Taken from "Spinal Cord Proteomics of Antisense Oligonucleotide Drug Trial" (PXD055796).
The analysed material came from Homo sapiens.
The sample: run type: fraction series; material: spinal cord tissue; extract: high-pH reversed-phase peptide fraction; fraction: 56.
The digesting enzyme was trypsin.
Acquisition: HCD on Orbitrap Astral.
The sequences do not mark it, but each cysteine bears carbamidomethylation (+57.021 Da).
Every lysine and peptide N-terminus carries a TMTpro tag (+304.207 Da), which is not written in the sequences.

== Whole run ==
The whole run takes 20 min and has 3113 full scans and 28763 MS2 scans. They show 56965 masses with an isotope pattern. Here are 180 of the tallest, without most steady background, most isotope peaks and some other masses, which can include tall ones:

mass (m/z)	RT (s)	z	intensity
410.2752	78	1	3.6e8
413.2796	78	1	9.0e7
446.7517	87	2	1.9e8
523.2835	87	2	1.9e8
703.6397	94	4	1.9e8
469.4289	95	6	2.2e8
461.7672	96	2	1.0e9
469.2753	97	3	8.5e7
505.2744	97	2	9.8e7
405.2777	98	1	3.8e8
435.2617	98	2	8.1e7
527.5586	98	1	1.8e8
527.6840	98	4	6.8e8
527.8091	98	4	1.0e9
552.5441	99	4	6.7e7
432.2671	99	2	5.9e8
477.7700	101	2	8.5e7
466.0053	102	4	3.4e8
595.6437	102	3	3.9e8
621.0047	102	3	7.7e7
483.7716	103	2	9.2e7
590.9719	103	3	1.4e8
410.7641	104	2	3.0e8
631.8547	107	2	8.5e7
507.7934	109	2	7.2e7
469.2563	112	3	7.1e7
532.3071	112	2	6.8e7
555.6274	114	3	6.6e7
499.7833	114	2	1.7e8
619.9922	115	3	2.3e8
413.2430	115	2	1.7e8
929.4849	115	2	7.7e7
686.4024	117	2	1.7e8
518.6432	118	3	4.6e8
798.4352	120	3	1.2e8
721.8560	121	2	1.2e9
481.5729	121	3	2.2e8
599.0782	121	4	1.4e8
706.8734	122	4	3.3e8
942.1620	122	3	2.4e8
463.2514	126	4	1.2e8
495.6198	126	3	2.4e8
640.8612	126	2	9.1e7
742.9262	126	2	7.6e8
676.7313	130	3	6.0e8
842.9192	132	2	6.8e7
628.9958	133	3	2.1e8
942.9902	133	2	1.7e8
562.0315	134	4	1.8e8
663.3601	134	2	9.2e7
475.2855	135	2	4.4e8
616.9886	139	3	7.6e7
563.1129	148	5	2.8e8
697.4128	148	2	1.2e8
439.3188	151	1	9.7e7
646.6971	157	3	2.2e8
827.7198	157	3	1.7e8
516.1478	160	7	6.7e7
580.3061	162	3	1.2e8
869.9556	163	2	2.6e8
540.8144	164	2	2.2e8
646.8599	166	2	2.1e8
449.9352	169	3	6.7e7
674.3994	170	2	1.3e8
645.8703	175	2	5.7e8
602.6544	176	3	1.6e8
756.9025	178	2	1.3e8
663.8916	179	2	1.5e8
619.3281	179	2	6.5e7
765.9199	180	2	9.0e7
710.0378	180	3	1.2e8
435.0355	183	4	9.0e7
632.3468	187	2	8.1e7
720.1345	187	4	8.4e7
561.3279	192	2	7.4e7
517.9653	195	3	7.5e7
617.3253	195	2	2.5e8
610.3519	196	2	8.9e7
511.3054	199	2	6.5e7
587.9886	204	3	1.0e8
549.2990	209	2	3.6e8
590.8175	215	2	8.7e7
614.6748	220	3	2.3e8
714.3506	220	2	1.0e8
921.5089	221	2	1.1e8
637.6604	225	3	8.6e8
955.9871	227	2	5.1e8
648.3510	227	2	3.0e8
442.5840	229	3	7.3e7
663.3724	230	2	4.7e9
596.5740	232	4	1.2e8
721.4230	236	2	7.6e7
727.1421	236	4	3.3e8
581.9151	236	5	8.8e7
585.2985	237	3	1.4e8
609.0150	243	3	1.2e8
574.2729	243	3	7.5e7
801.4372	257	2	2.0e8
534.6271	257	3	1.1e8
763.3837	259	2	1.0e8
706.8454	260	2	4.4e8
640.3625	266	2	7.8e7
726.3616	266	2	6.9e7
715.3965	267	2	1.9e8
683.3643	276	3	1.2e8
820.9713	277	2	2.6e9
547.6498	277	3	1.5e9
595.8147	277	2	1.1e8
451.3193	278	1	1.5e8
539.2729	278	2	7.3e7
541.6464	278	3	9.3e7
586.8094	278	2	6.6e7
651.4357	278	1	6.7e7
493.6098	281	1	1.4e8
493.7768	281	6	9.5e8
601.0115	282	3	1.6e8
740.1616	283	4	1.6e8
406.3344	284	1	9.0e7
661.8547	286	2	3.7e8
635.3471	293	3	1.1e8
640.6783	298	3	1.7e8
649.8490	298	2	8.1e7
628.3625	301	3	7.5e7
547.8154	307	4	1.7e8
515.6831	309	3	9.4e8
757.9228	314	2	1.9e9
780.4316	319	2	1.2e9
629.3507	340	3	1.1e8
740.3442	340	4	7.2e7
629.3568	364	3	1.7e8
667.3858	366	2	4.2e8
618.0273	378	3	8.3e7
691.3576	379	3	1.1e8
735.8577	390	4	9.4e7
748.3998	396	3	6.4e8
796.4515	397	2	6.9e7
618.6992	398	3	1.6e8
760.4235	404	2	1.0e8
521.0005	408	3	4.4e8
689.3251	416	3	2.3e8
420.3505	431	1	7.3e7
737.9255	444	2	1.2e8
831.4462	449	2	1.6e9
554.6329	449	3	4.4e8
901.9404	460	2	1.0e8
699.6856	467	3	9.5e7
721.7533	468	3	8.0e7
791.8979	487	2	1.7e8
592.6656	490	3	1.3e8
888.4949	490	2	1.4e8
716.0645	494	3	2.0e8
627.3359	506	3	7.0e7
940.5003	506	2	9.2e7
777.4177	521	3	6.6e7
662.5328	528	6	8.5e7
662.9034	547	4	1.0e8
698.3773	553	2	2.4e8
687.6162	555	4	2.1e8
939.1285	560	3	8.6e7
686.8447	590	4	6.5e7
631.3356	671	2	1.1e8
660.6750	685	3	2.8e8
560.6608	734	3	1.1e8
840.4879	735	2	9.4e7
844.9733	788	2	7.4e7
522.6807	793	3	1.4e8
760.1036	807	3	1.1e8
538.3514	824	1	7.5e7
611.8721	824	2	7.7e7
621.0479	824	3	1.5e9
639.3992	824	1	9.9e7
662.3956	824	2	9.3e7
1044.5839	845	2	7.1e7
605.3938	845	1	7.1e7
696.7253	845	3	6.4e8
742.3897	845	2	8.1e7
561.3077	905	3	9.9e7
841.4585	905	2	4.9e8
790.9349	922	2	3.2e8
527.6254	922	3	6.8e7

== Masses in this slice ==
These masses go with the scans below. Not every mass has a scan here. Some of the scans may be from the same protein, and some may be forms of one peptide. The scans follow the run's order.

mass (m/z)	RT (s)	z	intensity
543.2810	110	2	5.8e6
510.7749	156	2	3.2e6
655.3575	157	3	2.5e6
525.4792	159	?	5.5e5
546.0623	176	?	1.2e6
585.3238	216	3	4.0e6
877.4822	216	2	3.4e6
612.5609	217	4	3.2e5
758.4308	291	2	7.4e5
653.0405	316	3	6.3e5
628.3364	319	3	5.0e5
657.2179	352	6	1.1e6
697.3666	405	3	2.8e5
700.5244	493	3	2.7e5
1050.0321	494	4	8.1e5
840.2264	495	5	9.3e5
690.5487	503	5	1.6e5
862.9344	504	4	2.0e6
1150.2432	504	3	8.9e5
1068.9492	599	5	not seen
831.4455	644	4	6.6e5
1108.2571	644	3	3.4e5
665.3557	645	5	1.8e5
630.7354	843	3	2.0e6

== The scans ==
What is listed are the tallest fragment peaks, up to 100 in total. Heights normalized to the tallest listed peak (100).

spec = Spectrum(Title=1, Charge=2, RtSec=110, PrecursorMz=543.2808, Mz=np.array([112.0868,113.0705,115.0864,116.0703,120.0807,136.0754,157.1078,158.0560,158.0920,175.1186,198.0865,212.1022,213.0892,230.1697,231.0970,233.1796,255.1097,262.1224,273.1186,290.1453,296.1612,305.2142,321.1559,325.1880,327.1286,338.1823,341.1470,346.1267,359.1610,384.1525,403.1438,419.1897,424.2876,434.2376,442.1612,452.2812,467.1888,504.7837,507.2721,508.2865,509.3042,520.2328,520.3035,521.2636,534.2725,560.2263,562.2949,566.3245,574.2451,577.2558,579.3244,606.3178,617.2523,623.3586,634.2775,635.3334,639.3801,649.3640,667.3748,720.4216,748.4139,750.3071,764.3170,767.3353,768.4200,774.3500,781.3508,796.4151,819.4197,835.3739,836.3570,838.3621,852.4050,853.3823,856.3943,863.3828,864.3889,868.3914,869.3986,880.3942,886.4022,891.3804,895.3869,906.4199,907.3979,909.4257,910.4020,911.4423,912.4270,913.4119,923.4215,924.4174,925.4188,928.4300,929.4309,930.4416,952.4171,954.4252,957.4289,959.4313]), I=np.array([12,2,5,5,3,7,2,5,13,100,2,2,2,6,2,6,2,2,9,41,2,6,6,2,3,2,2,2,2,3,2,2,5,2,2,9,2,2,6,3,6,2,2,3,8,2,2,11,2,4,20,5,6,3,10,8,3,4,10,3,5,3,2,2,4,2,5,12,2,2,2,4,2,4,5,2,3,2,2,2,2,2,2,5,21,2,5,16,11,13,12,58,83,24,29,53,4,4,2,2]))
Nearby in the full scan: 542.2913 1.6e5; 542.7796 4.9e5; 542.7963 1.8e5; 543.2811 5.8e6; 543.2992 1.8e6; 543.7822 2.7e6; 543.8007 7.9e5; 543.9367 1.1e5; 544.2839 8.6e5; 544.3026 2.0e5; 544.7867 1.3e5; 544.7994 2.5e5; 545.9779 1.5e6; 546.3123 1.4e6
Identified fragments: 175.1186 (y1 +R), 290.1453 (y2 +D), 419.1897 (y3 +E), 520.2328 (y4 +T), 577.2558 (y5 +G), 634.2775 (y6 +G), 452.2812 (b1 +F), 509.3042 (b2 +G), 566.3245 (b3 +G), 667.3748 (b4 +T), 796.4151 (b5 +E), 911.4423 (b6 +D), 157.1078 (y1-18), 158.0920 (y1-17), 273.1186 (y2-17), 560.2263 (y5-17), 617.2523 (y6-17), 649.3640 (b4-18), 424.2876 (a1), 639.3801 (a4), 768.4200 (a5), 534.2725 (prec-18^2), 346.1267 (internal TED), 403.1438 (internal GTED), 112.0868 (R-17 immonium), 120.0807 (F immonium), 305.2142 (tag ion)
Putative peptide: FGGTEDR
Assignment confidence: 0.99
From: Fascin (FSCN1, Q16658)

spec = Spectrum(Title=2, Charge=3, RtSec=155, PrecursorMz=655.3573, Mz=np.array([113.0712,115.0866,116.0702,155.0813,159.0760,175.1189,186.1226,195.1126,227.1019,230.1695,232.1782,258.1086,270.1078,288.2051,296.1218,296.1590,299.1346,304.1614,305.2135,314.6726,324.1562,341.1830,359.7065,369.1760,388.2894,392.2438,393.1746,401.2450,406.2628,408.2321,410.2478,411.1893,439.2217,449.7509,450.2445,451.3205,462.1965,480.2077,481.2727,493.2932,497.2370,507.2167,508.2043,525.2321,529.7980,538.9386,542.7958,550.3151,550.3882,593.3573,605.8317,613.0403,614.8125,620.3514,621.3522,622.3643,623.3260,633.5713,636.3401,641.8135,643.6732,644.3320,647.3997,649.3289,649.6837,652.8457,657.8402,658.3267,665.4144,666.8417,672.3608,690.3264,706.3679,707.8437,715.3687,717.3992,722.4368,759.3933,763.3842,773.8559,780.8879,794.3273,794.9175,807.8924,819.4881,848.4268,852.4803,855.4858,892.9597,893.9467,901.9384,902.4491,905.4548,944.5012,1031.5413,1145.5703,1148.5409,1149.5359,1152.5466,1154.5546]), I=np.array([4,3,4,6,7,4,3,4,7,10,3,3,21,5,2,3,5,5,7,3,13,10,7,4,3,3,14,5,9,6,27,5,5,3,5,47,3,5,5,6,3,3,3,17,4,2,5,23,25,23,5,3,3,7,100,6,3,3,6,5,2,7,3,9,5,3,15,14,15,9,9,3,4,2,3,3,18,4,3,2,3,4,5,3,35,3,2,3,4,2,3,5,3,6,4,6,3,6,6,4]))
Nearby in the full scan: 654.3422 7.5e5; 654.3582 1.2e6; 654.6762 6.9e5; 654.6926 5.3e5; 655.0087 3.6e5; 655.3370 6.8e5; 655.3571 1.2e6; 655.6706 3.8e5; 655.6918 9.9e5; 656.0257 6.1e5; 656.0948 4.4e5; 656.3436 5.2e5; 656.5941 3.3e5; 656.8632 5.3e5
Identified fragments: 451.3205 (y1 +K), 550.3882 (y2 +V), 665.4144 (y3 +D), 722.4368 (y4 +G), 819.4881 (y5 +P), 410.2478 (y5^2), 672.3608 (y10^2), 406.2628 (b1 +T), 493.2932 (b2 +S), 550.3151 (b3 +G), 621.3522 (b4 +A), 944.5012 (b7 +PPE), 1031.5413 (b8 +S), 1145.5703 (b9 +N), 647.3997 (y3-18), 401.2450 (y5-18^2), 593.3573 (a4), 649.6837 (prec-17^3), 155.0813 (internal PG), 195.1126 (internal PP), 227.1019 (internal PE), 270.1078 (internal PGD), 299.1346 (internal SNP), 324.1562 (internal PPE), 369.1760 (internal PGDV), 411.1893 (internal PPES), 525.2321 (internal PPESN), 305.2135 (tag ion)
Putative peptide: TSGAPPESNPGDVK
Assignment confidence: 0.99
From: Neurofascin (NFASC, O94856)

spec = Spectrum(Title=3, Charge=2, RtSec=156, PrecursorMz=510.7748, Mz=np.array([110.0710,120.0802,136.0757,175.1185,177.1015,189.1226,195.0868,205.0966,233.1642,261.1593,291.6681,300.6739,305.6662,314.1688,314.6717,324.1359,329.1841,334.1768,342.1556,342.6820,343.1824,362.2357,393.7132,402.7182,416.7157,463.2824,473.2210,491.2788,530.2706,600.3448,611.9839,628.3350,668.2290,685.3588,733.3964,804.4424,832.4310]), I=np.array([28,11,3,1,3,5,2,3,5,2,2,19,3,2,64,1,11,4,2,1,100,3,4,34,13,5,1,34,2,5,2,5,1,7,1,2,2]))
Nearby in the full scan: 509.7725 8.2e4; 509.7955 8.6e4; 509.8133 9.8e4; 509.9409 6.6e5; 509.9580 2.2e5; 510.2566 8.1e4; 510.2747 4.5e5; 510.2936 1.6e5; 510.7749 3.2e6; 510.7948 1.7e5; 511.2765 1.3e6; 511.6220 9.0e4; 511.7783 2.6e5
Identified fragments: 189.1226 (y2 +IG), 530.2706 (y5 +HGF), 362.2357 (b1 +G), 491.2788 (b2 +E), 628.3350 (b3 +H), 685.3588 (b4 +G), 343.1824 (b4^2), 832.4310 (b5 +F), 416.7157 (b5^2), 334.1768 (b4-18^2), 463.2824 (a2), 600.3448 (a3), 177.1015 (internal GF-28), 195.0868 (internal HG), 205.0966 (internal GF), 233.1642 (internal FI-28), 261.1593 (internal FI), 342.1556 (internal HGF), 110.0710 (H immonium), 120.0802 (F immonium)
Putative peptide: GEHGFIG
Assignment confidence: 0.90
From: Fascin (FSCN1, Q16658)

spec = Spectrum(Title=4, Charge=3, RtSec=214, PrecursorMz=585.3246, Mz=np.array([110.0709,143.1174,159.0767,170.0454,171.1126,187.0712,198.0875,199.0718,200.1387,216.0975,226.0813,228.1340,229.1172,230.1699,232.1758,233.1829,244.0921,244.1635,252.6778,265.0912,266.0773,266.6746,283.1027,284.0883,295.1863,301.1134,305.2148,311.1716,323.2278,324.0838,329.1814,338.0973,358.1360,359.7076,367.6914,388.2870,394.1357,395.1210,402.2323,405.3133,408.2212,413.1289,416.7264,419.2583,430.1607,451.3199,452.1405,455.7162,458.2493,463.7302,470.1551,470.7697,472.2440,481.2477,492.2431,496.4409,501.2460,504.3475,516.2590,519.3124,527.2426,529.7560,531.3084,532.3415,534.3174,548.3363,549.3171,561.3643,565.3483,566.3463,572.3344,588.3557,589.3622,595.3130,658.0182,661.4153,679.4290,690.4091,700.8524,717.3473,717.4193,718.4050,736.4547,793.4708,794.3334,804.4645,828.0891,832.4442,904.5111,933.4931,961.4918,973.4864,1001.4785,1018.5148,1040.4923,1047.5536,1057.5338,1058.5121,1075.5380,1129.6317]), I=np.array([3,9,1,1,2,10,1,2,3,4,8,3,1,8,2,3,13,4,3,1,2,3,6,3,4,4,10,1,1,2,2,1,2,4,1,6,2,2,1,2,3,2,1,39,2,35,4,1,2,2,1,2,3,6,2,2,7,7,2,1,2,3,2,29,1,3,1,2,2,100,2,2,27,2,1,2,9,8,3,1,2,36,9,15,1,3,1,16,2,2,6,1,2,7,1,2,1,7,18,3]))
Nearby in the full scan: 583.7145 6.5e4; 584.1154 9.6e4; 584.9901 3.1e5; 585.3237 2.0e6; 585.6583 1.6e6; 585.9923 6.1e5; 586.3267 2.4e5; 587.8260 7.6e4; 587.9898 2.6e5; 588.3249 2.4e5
Identified fragments: 451.3199 (y1 +K), 566.3463 (y2 +D), 679.4290 (y3 +I), 736.4547 (y4 +G), 793.4708 (y5 +G), 419.2583 (b1 +N), 532.3415 (b2 +I), 589.3622 (b3 +G), 718.4050 (b4 +E), 832.4442 (b5 +N), 961.4918 (b6 +E), 1018.5148 (b7 +G), 1075.5380 (b8 +G), 548.3363 (y2-18), 549.3171 (y2-17), 661.4153 (y3-18), 904.5111 (y6-18), 572.3344 (b3-17), 1001.4785 (b7-17), 1057.5338 (b8-18), 1058.5121 (b8-17), 504.3475 (a2), 561.3643 (a3), 690.4091 (a4), 933.4931 (a6), 143.1174 (internal IG-28), 159.0767 (internal GE-28), 171.1126 (internal IG), 187.0712 (internal GE), 216.0975 (internal EN-28), 226.0813 (internal EN-18), 228.1340 (internal GGI), 229.1172 (internal ID), 244.0921 (internal EN), 283.1027 (internal GEN-18), 301.1134 (internal GEN), 358.1360 (internal NEGG), 305.2148 (tag ion)
Putative peptide: NIGENEGGIDK
Assignment confidence: 0.99
From: 1,4-alpha-glucan-branching enzyme (GBE1, Q04446)

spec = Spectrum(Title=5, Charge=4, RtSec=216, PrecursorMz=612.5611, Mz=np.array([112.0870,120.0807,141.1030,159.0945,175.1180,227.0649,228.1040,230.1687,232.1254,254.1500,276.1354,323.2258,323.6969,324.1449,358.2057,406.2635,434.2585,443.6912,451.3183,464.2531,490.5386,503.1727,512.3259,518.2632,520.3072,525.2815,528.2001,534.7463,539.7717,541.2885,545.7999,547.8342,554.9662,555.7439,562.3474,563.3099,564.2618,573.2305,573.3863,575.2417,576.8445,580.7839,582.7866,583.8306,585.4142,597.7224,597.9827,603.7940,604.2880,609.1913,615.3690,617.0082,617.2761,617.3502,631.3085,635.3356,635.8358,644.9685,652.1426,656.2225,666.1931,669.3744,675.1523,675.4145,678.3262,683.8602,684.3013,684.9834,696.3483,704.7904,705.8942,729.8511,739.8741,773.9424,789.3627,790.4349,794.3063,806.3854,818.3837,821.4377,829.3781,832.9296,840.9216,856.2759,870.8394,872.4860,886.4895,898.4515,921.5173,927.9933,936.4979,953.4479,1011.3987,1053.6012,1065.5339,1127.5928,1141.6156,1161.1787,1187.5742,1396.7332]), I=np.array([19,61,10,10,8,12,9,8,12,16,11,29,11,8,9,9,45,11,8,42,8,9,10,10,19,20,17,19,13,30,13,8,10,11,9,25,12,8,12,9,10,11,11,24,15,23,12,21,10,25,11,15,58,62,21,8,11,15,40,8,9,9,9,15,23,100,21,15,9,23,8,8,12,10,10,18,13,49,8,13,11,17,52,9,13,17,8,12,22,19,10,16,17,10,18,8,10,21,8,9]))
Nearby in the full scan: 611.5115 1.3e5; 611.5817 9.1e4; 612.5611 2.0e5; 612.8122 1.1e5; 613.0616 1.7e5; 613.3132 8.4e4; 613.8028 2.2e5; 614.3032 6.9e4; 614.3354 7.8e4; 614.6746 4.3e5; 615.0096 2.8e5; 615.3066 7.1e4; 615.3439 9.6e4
Identified fragments: 451.3183 (y1 +K), 675.4145 (y3 +HS), 790.4349 (y4 +D), 464.2531 (y5^2 +H), 635.3356 (y8^2 +GVW), 683.8602 (y9^2 +P), 821.4377 (y11^2 +FQ), 434.2585 (b1 +E), 563.3099 (b2 +E), 678.3262 (b3 +D), 806.3854 (b4 +Q), 953.4479 (b5 +F), 789.3627 (b4-17), 406.2635 (a1), 254.1500 (internal PGV), 120.0807 (F immonium), 159.0945 (W immonium), 635.8358 (y8^2 iso1)
Putative peptide: EEDQFQPGVWHDHSK
Assignment confidence: 0.99
From: Neurofascin (NFASC, O94856)

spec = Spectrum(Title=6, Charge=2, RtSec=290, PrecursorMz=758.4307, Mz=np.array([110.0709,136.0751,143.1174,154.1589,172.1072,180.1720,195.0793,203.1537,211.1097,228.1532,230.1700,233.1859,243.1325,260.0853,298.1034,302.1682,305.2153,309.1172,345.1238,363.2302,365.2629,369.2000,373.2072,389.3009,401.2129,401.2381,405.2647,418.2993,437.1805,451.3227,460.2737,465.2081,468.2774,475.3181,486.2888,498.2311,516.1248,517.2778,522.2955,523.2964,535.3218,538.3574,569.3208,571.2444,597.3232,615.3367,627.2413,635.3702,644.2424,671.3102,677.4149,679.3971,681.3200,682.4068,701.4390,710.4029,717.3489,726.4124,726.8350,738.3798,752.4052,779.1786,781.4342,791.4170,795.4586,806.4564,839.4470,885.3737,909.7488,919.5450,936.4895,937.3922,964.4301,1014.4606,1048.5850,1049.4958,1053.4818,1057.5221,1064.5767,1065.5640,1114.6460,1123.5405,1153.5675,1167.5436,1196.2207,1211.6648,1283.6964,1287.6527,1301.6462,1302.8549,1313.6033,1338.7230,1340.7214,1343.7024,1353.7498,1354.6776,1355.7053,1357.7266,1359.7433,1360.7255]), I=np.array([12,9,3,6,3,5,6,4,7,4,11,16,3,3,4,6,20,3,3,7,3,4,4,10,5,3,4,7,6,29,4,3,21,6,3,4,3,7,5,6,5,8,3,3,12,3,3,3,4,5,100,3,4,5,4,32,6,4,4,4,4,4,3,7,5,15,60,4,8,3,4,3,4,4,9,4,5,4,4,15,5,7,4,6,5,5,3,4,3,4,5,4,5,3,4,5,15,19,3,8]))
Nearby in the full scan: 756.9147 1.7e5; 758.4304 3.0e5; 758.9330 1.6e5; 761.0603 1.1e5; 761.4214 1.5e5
Identified fragments: 451.3227 (y1 +K), 677.4149 (y3 +PE), 806.4564 (y4 +E), 919.5450 (y5 +L), 460.2737 (y5^2), 1048.5850 (y6 +E), 468.2774 (b1 +Y), 597.3232 (b2 +E), 710.4029 (b3 +L), 839.4470 (b4 +E), 569.3208 (a2), 682.4068 (a3), 136.0751 (Y immonium), 305.2153 (tag ion)
Putative peptide: YELEPEK
Assignment confidence: 0.98
From: Glycogen phosphorylase, brain form (PYGB, P11216)

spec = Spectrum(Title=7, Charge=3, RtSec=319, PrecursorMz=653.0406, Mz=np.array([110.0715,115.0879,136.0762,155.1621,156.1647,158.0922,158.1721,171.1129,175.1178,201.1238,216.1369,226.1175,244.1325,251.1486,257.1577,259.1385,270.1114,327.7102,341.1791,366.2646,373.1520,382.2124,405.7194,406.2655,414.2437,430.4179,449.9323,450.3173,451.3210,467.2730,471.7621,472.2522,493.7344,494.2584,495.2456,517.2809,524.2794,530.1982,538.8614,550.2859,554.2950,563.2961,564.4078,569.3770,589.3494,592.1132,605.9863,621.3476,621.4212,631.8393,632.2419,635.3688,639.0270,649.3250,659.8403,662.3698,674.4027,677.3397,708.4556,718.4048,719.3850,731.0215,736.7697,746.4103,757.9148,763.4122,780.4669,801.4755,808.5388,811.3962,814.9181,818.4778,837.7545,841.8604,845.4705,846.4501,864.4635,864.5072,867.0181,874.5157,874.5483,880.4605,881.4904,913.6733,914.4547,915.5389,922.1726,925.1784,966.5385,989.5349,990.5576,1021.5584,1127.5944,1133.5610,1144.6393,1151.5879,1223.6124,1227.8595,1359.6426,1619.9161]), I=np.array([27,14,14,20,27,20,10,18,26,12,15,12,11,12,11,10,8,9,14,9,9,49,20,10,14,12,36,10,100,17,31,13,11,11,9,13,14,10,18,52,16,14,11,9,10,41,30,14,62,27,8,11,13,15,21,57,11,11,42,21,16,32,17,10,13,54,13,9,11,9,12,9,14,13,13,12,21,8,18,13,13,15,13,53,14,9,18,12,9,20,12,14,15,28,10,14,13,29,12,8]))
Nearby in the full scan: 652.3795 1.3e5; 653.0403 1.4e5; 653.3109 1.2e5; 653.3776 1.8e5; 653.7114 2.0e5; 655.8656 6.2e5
Identified fragments: 451.3210 (y1 +K), 564.4078 (y2 +I), 621.4212 (y3 +G), 708.4556 (y4 +S), 563.2961 (b2 +EE), 662.3698 (b3 +V), 763.4122 (b4 +T), 864.4635 (b5 +T), 846.4501 (b5-18), 659.8403 (b9-17^2), 406.2655 (a1), 472.2522 (internal REVS)
Putative peptide: EEVTTREVSGIK via the M+1 peak
Assignment confidence: 0.90
From: Lamin-B2 (LMNB2, Q03252)

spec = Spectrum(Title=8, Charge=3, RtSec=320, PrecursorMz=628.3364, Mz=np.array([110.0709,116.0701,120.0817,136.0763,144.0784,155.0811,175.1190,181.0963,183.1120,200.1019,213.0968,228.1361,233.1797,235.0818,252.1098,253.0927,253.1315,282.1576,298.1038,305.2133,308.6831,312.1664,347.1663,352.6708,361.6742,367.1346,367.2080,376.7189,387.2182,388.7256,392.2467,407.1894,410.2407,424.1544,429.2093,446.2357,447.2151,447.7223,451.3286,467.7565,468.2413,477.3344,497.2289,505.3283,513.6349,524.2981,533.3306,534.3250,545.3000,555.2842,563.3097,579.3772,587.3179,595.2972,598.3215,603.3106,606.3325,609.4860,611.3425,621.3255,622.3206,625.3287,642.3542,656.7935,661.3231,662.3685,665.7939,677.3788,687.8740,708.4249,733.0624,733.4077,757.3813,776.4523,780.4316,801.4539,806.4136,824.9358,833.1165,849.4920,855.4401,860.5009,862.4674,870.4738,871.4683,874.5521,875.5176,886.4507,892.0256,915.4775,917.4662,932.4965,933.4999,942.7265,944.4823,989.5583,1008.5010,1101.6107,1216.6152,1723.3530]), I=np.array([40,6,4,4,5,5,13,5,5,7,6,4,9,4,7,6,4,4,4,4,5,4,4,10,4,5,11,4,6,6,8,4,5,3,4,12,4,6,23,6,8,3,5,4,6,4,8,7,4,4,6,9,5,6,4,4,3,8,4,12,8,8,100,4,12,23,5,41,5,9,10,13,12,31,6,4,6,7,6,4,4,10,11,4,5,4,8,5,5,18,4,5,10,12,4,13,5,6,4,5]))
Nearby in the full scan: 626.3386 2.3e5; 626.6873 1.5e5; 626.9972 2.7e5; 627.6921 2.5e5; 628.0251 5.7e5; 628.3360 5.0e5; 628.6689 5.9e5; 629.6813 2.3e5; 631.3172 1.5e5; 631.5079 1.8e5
Identified fragments: 175.1190 (y1 +R), 347.1663 (y3 +GD), 446.2357 (y4 +V), 545.3000 (y5 +V), 642.3542 (y6 +P), 757.3813 (y7 +D), 447.7223 (y8^2 +H), 1008.5010 (y9 +N), 661.3231 (y12^2 +DVV), 392.2467 (b1 +S), 505.3283 (b2 +I), 677.3788 (b4 +GD), 776.4523 (b5 +V), 875.5176 (b6 +V), 989.5583 (b7 +N), 621.3255 (b9^2 +HD), 429.2093 (y4-17), 625.3287 (y6-17), 595.2972 (y11-17^2), 477.3344 (a2), 252.1098 (internal NH), 253.0927 (internal HD), 367.1346 (internal NHD), 468.2413 (internal PVVGD), 110.0709 (H immonium), 305.2133 (tag ion)
Putative peptide: SIGDVVNHDPVVGDR
Assignment confidence: 0.99
From: Glycogen phosphorylase, brain form (PYGB, P11216)

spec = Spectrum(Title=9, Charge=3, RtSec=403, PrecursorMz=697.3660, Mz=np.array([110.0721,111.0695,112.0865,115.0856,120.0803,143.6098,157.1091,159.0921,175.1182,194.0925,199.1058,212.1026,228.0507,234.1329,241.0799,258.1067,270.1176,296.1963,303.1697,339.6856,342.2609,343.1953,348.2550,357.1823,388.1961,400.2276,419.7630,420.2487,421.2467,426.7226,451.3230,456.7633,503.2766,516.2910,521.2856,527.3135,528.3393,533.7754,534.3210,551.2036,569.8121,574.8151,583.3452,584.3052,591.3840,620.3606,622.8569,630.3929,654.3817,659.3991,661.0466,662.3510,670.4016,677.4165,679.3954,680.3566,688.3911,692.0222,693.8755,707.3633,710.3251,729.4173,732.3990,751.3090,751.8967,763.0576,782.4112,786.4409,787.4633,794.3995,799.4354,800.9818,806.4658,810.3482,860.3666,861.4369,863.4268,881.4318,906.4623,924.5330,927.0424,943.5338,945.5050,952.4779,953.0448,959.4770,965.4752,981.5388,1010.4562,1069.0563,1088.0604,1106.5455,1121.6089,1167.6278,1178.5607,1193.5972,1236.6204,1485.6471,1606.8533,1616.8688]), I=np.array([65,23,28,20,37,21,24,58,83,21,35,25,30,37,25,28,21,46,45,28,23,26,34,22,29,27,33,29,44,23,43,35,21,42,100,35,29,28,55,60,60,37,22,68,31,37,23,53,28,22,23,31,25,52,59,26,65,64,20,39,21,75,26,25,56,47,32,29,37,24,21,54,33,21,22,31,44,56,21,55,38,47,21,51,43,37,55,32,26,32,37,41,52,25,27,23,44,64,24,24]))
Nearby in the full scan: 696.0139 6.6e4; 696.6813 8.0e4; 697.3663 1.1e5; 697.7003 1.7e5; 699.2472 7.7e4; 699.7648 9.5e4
Identified fragments: 175.1182 (y1 +R), 799.4354 (y6), 400.2276 (y6^2), 456.7633 (y7^2 +L), 569.8121 (y9^2 +PE), 521.2856 (b2 +ES), 707.3633 (b3 +W), 794.3995 (b4 +S), 881.4318 (b5 +S), 952.4779 (b6 +A), 1178.5607 (b8 +PE), 157.1091 (y1-18), 782.4112 (y6-17), 1121.6089 (y9-17), 503.2766 (b2-18), 863.4268 (b5-18), 112.0865 (R-17 immonium), 159.0921 (W immonium)
Putative peptide: ESWSSAPELPEELRR
Assignment confidence: 0.98
From: Ras-associating and dilute domain-containing protein (RADIL, Q96JH8)

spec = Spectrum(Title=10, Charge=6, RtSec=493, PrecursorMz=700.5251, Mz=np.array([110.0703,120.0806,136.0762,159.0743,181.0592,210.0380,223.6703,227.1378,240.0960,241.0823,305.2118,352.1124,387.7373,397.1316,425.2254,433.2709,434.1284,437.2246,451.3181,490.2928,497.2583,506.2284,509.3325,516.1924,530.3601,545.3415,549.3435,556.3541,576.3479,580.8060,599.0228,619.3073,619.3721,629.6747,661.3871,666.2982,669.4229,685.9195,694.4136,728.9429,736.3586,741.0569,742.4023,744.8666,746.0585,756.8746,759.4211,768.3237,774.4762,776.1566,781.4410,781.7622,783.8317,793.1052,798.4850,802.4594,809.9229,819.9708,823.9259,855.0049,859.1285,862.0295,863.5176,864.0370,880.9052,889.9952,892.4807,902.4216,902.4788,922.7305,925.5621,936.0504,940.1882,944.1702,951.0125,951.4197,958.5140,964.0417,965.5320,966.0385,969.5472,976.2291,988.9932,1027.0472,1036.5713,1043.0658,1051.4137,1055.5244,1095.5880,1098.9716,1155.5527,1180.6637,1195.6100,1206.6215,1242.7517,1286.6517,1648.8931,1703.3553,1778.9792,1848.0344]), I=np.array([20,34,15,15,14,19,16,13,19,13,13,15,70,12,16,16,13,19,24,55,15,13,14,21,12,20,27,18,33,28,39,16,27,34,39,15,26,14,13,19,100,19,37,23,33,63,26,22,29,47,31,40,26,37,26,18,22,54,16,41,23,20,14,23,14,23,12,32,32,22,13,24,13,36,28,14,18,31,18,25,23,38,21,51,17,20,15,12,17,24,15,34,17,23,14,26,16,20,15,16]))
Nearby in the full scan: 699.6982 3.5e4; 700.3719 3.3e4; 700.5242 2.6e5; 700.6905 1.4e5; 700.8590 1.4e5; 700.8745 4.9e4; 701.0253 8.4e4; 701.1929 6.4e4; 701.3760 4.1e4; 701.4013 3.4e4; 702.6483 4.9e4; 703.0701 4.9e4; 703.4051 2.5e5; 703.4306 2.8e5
Identified fragments: 451.3181 (y1 +K), 685.9195 (y6^2), 863.5176 (y9^2 +LEI), 859.1285 (y16^3), 433.2709 (b1 +Q), 490.2928 (b2 +G), 736.3586 (b4 +MD), 855.0049 (y9-17^2), 120.0806 (F immonium), 305.2118 (tag ion)
Putative peptide: QGMDLSANQDEETDQETFQLEIDRDTKK via the M+1 peak
Assignment confidence: 0.85
From: Fascin (FSCN1, Q16658)

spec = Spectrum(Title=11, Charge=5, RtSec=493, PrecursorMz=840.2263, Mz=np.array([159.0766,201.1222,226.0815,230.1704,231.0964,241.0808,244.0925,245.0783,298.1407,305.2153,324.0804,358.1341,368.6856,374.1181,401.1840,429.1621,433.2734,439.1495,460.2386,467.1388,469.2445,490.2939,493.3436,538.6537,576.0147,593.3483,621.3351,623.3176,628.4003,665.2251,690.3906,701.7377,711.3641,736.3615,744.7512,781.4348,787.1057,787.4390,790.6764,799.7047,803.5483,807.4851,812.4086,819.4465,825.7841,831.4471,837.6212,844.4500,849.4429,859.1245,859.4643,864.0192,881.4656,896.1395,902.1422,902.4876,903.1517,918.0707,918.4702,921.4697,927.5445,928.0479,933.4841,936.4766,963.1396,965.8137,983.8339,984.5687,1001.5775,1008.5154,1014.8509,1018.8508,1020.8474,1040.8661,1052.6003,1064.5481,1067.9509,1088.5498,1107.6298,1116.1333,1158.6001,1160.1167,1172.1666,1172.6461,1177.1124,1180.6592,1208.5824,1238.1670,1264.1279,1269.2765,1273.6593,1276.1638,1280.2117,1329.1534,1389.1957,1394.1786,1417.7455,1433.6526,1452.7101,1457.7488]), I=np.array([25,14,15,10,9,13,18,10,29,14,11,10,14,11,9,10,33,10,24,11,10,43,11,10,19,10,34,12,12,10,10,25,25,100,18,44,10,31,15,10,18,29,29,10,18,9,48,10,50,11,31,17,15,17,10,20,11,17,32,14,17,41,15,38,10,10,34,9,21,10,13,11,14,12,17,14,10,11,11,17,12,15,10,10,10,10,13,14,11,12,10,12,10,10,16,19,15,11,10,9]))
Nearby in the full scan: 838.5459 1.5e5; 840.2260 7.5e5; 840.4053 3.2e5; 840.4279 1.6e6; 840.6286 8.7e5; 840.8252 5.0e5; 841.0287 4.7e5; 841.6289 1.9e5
Identified fragments: 628.4003 (y5^2), 576.0147 (y9^3), 927.5445 (y10^2 +Q), 1116.1333 (y13^2 +ETF), 787.1057 (y14^3 +Q), 859.1245 (y16^3 +TD), 902.1422 (y17^3 +E), 433.2734 (b1 +Q), 490.2939 (b2 +G), 621.3351 (b3 +M), 736.3615 (b4 +D), 849.4429 (b5 +L), 936.4766 (b6 +S), 1107.6298 (y13-17^2), 831.4471 (b5-18), 918.4702 (b6-18), 593.3483 (a3), 358.1341 (internal NQD), 374.1181 (internal DEE), 305.2153 (tag ion), 859.4643 (y16^3 iso1)
Putative peptide: QGMDLSANQDEETDQETFQLEIDRDTKK
Assignment confidence: 0.90
From: Fascin (FSCN1, Q16658)

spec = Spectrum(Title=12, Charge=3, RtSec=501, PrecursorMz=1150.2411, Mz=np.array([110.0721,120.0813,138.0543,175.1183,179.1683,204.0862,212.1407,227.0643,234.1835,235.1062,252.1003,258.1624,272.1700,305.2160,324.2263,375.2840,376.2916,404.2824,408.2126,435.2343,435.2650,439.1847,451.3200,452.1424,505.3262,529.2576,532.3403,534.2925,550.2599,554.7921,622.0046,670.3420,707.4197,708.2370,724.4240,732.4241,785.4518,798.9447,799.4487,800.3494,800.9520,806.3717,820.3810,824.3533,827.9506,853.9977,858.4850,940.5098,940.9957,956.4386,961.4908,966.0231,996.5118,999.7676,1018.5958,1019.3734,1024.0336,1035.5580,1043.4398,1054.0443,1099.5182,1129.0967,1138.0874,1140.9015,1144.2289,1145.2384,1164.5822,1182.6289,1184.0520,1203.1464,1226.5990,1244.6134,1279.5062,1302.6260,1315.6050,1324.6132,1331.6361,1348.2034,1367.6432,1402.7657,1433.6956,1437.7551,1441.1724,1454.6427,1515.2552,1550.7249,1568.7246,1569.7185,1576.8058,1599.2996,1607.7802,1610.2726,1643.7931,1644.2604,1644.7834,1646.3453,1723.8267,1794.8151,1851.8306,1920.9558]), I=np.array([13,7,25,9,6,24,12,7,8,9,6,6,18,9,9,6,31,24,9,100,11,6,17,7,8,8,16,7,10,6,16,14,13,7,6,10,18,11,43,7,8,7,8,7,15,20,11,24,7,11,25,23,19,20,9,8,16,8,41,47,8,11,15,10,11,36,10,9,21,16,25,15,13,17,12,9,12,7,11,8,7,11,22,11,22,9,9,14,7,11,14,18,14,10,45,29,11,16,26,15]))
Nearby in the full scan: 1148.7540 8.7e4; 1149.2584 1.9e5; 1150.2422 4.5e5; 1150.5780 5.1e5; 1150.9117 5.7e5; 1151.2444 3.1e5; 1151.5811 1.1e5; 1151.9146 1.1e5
Identified fragments: 175.1183 (y1 +R), 272.1700 (y2 +P), 435.2343 (y3 +Y), 550.2599 (y4 +D), 1043.4398 (y9), 1568.7246 (y14), 1794.8151 (y16 +PE), 1851.8306 (y17 +G), 1244.6134 (y20^2 +FGK), 404.2824 (b1 +V), 532.3403 (b2 +Q), 732.4241 (b4 +AE), 961.4908 (b6 +ND), 799.4487 (b9^2 +FGK), 827.9506 (b10^2 +G), 940.9957 (b12^2 +PE), 1054.0443 (b14^2 +PE), 1324.6132 (y12-18), 1454.6427 (y13-17), 1550.7249 (y14-18), 1138.0874 (b16-18^2), 1348.2034 (b20-18^2), 376.2916 (a1), 1144.2289 (prec-18^3), 120.0813 (F immonium), 305.2160 (tag ion), 1569.7185 (y14 iso1)
Putative peptide: VQAENDFGKGPEPESVIGYSGEDYPR
Assignment confidence: 0.99
From: Neurofascin (NFASC, O94856)

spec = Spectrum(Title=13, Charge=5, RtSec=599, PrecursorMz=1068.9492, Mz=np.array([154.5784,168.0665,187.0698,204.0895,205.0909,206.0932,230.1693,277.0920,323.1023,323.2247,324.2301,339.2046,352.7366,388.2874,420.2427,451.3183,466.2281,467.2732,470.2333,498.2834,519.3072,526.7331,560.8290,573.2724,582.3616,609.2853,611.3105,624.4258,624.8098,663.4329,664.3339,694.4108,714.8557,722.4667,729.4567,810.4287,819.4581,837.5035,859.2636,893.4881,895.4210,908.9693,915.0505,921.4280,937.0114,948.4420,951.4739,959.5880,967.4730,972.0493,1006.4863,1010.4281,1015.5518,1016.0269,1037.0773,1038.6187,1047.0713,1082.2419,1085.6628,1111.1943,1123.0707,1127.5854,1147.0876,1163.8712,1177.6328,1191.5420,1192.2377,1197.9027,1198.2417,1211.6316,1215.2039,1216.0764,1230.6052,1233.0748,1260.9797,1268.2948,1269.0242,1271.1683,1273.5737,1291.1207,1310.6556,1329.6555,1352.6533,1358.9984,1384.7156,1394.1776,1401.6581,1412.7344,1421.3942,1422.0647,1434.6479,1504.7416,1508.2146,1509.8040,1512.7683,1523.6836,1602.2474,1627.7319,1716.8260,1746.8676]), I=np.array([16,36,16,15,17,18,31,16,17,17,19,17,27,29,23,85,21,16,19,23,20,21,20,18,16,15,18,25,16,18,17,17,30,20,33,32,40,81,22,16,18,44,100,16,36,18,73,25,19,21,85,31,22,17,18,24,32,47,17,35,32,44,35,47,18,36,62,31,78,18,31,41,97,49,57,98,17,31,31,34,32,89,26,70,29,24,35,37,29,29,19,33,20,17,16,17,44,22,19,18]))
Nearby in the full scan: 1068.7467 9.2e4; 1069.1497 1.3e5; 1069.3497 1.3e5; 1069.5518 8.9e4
Identified fragments: 451.3183 (y1 +K), 722.4667 (y4 +GTI), 837.5035 (y5 +D), 420.2427 (b1 +D), 519.3072 (b2 +V), 729.4567 (b4 +PL), 1127.5854 (b8), 893.4881 (b11^2 +PKE), 1015.5518 (b13^2 +ED), 1197.9027 (b24^3), 1310.6556 (b27^3 +PLQ), 1329.6555 (b28^3 +G), 324.2301 (y3-18^2), 352.7366 (y4-18^2), 467.2732 (y6-17^2), 560.8290 (y8-18^2), 1291.1207 (b18-18^2), 1198.2417 (b24^3 iso1)
Putative peptide: DVPLGPEDPKEEDGSFDYSDEDNKPLQGSQTSLDGTIK via the M+1 peak
Assignment confidence: 0.85
From: Neurofascin (NFASC, O94856)

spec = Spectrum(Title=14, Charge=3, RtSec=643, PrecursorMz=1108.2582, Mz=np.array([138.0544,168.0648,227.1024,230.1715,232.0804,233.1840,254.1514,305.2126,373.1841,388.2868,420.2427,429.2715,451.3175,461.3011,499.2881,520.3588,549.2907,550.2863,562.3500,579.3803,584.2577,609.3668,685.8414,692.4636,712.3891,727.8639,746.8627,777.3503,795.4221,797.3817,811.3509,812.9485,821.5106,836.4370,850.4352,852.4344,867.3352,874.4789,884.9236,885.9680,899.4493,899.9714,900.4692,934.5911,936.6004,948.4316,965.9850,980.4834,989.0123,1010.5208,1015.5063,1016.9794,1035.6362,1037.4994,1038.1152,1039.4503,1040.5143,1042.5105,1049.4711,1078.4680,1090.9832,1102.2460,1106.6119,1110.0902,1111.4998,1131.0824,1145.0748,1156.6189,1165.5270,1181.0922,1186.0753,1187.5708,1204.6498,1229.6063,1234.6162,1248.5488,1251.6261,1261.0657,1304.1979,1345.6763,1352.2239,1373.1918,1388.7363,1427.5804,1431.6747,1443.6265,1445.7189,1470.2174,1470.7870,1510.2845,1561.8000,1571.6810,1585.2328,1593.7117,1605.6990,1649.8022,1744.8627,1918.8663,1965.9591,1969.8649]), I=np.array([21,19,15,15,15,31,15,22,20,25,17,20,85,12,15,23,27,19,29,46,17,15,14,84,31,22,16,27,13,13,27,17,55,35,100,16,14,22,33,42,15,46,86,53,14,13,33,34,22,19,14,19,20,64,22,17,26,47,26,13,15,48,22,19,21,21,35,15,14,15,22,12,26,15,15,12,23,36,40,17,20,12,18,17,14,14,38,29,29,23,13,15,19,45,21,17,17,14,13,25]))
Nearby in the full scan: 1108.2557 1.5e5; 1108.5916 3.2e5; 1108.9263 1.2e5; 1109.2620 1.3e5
Identified fragments: 451.3175 (y1 +K), 579.3803 (y2 +Q), 692.4636 (y3 +L), 821.5106 (y4 +E), 934.5911 (y5 +I), 1035.6362 (y6 +T), 1352.2239 (y17^2), 420.2427 (b1 +D), 549.2907 (b2 +E), 850.4352 (b9^2), 899.9714 (b10^2 +V), 1037.4994 (b12^2 +CD), 1251.6261 (b16^2), 562.3500 (y2-17), 712.3891 (b7-18^2), 1186.0753 (b15-18^2), 1102.2460 (prec-18^3), 429.2715 (internal TLTI), 305.2126 (tag ion), 900.4692 (b10^2 iso1)
Putative peptide: DEAPYKEEEVCDTLTIELQK
Assignment confidence: 0.99
From: Multiple PDZ domain protein (MPDZ, O75970)

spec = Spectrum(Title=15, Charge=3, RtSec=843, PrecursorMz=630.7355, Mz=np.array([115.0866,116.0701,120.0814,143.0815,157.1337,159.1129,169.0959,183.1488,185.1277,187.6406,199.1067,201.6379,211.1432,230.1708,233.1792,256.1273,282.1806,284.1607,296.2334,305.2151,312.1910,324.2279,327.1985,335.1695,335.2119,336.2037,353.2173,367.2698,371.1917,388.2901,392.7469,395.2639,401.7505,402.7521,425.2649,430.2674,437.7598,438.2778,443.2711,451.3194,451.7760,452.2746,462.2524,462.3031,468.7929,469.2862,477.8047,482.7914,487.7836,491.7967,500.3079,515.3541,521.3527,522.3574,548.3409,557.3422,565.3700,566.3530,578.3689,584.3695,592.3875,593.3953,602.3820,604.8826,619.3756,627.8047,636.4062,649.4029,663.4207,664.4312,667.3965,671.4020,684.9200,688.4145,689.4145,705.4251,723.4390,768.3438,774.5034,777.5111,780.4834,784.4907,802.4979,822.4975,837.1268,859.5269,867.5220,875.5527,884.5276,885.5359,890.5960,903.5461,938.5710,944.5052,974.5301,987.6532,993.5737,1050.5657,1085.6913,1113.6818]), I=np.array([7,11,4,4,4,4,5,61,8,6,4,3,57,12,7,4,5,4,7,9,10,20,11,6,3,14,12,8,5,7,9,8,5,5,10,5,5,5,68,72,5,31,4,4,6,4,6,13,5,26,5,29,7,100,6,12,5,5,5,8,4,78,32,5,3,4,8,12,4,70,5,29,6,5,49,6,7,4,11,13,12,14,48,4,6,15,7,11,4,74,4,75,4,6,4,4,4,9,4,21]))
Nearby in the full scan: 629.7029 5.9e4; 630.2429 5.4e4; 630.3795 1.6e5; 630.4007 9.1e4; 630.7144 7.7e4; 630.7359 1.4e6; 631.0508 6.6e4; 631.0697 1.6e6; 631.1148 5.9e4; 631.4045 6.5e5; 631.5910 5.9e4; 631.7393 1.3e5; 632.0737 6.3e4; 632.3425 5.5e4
Identified fragments: 451.3194 (y1 +K), 522.3574 (y2 +A), 593.3953 (y3 +A), 664.4312 (y4 +A), 777.5111 (y5 +I), 890.5960 (y6 +L), 987.6532 (y7 +P), 515.3541 (b2 +PL), 602.3820 (b3 +S), 689.4145 (b4 +S), 802.4979 (b5 +L), 903.5461 (b6 +T), 1113.6818 (b8 +PL), 592.3875 (y9-18^2), 584.3695 (b3-18), 671.4020 (b4-18), 784.4907 (b5-18), 885.5359 (b6-18), 774.5034 (a5), 875.5527 (a6), 1085.6913 (a8), 115.0866 (internal AA-28), 143.0815 (internal AA), 157.1337 (internal IA-28), 183.1488 (internal PL-28), 185.1277 (internal IA), 199.1067 (internal TP), 211.1432 (internal PL), 312.1910 (internal LTP), 324.2279 (internal PLI), 395.2639 (internal PLIA), 305.2151 (tag ion)
Putative peptide: PLSSLTPLIAAAK
Assignment confidence: 0.99
From: Serine/threonine-protein kinase PAK 1 (PAK1, Q13153)

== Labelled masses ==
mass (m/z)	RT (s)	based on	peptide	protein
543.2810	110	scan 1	FGGTEDR	FSCN1
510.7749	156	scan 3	GEHGFIG	FSCN1
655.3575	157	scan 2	TSGAPPESNPGDVK	NFASC
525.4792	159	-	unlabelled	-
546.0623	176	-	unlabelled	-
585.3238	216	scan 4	NIGENEGGIDK	GBE1
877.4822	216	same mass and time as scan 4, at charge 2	NIGENEGGIDK	GBE1
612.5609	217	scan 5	EEDQFQPGVWHDHSK	NFASC
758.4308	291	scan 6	YELEPEK	PYGB
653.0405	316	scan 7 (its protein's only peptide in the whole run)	EEVTTREVSGIK via the M+1 peak	LMNB2 (rests on one peptide)
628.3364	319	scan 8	SIGDVVNHDPVVGDR	PYGB
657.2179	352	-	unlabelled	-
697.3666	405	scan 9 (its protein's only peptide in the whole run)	ESWSSAPELPEELRR	RADIL (rests on one peptide)
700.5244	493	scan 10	QGMDLSANQDEETDQETFQLEIDRDTKK via the M+1 peak	FSCN1
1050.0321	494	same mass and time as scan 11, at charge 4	QGMDLSANQDEETDQETFQLEIDRDTKK	FSCN1
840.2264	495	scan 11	QGMDLSANQDEETDQETFQLEIDRDTKK	FSCN1
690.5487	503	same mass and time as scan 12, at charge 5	VQAENDFGKGPEPESVIGYSGEDYPR	NFASC
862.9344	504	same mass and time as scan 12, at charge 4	VQAENDFGKGPEPESVIGYSGEDYPR	NFASC
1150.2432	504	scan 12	VQAENDFGKGPEPESVIGYSGEDYPR	NFASC
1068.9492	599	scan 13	DVPLGPEDPKEEDGSFDYSDEDNKPLQGSQTSLDGTIK via the M+1 peak	NFASC
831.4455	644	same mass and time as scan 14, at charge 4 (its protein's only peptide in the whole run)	DEAPYKEEEVCDTLTIELQK	MPDZ (rests on one peptide)
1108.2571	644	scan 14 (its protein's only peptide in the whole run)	DEAPYKEEEVCDTLTIELQK	MPDZ (rests on one peptide)
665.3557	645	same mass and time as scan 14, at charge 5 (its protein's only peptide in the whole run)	DEAPYKEEEVCDTLTIELQK	MPDZ (rests on one peptide)
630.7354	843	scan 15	PLSSLTPLIAAAK	PAK1

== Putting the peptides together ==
- Scans 1, 3, 10 and 11: 3 peptides of Fascin (FSCN1, Q16658). These scans cover residues 112-118, 277-304 and 390-396 of its 493 residues.
- Scans 2, 5, 12 and 13: 4 peptides of Neurofascin (NFASC, O94856). These scans cover residues 666-680, 722-735, 801-826 and 1253-1290 of its 1347 residues.
- Scans 6 and 8: 2 peptides of Glycogen phosphorylase, brain form (PYGB, P11216). These scans cover residues 473-479 and 626-640 of its 843 residues.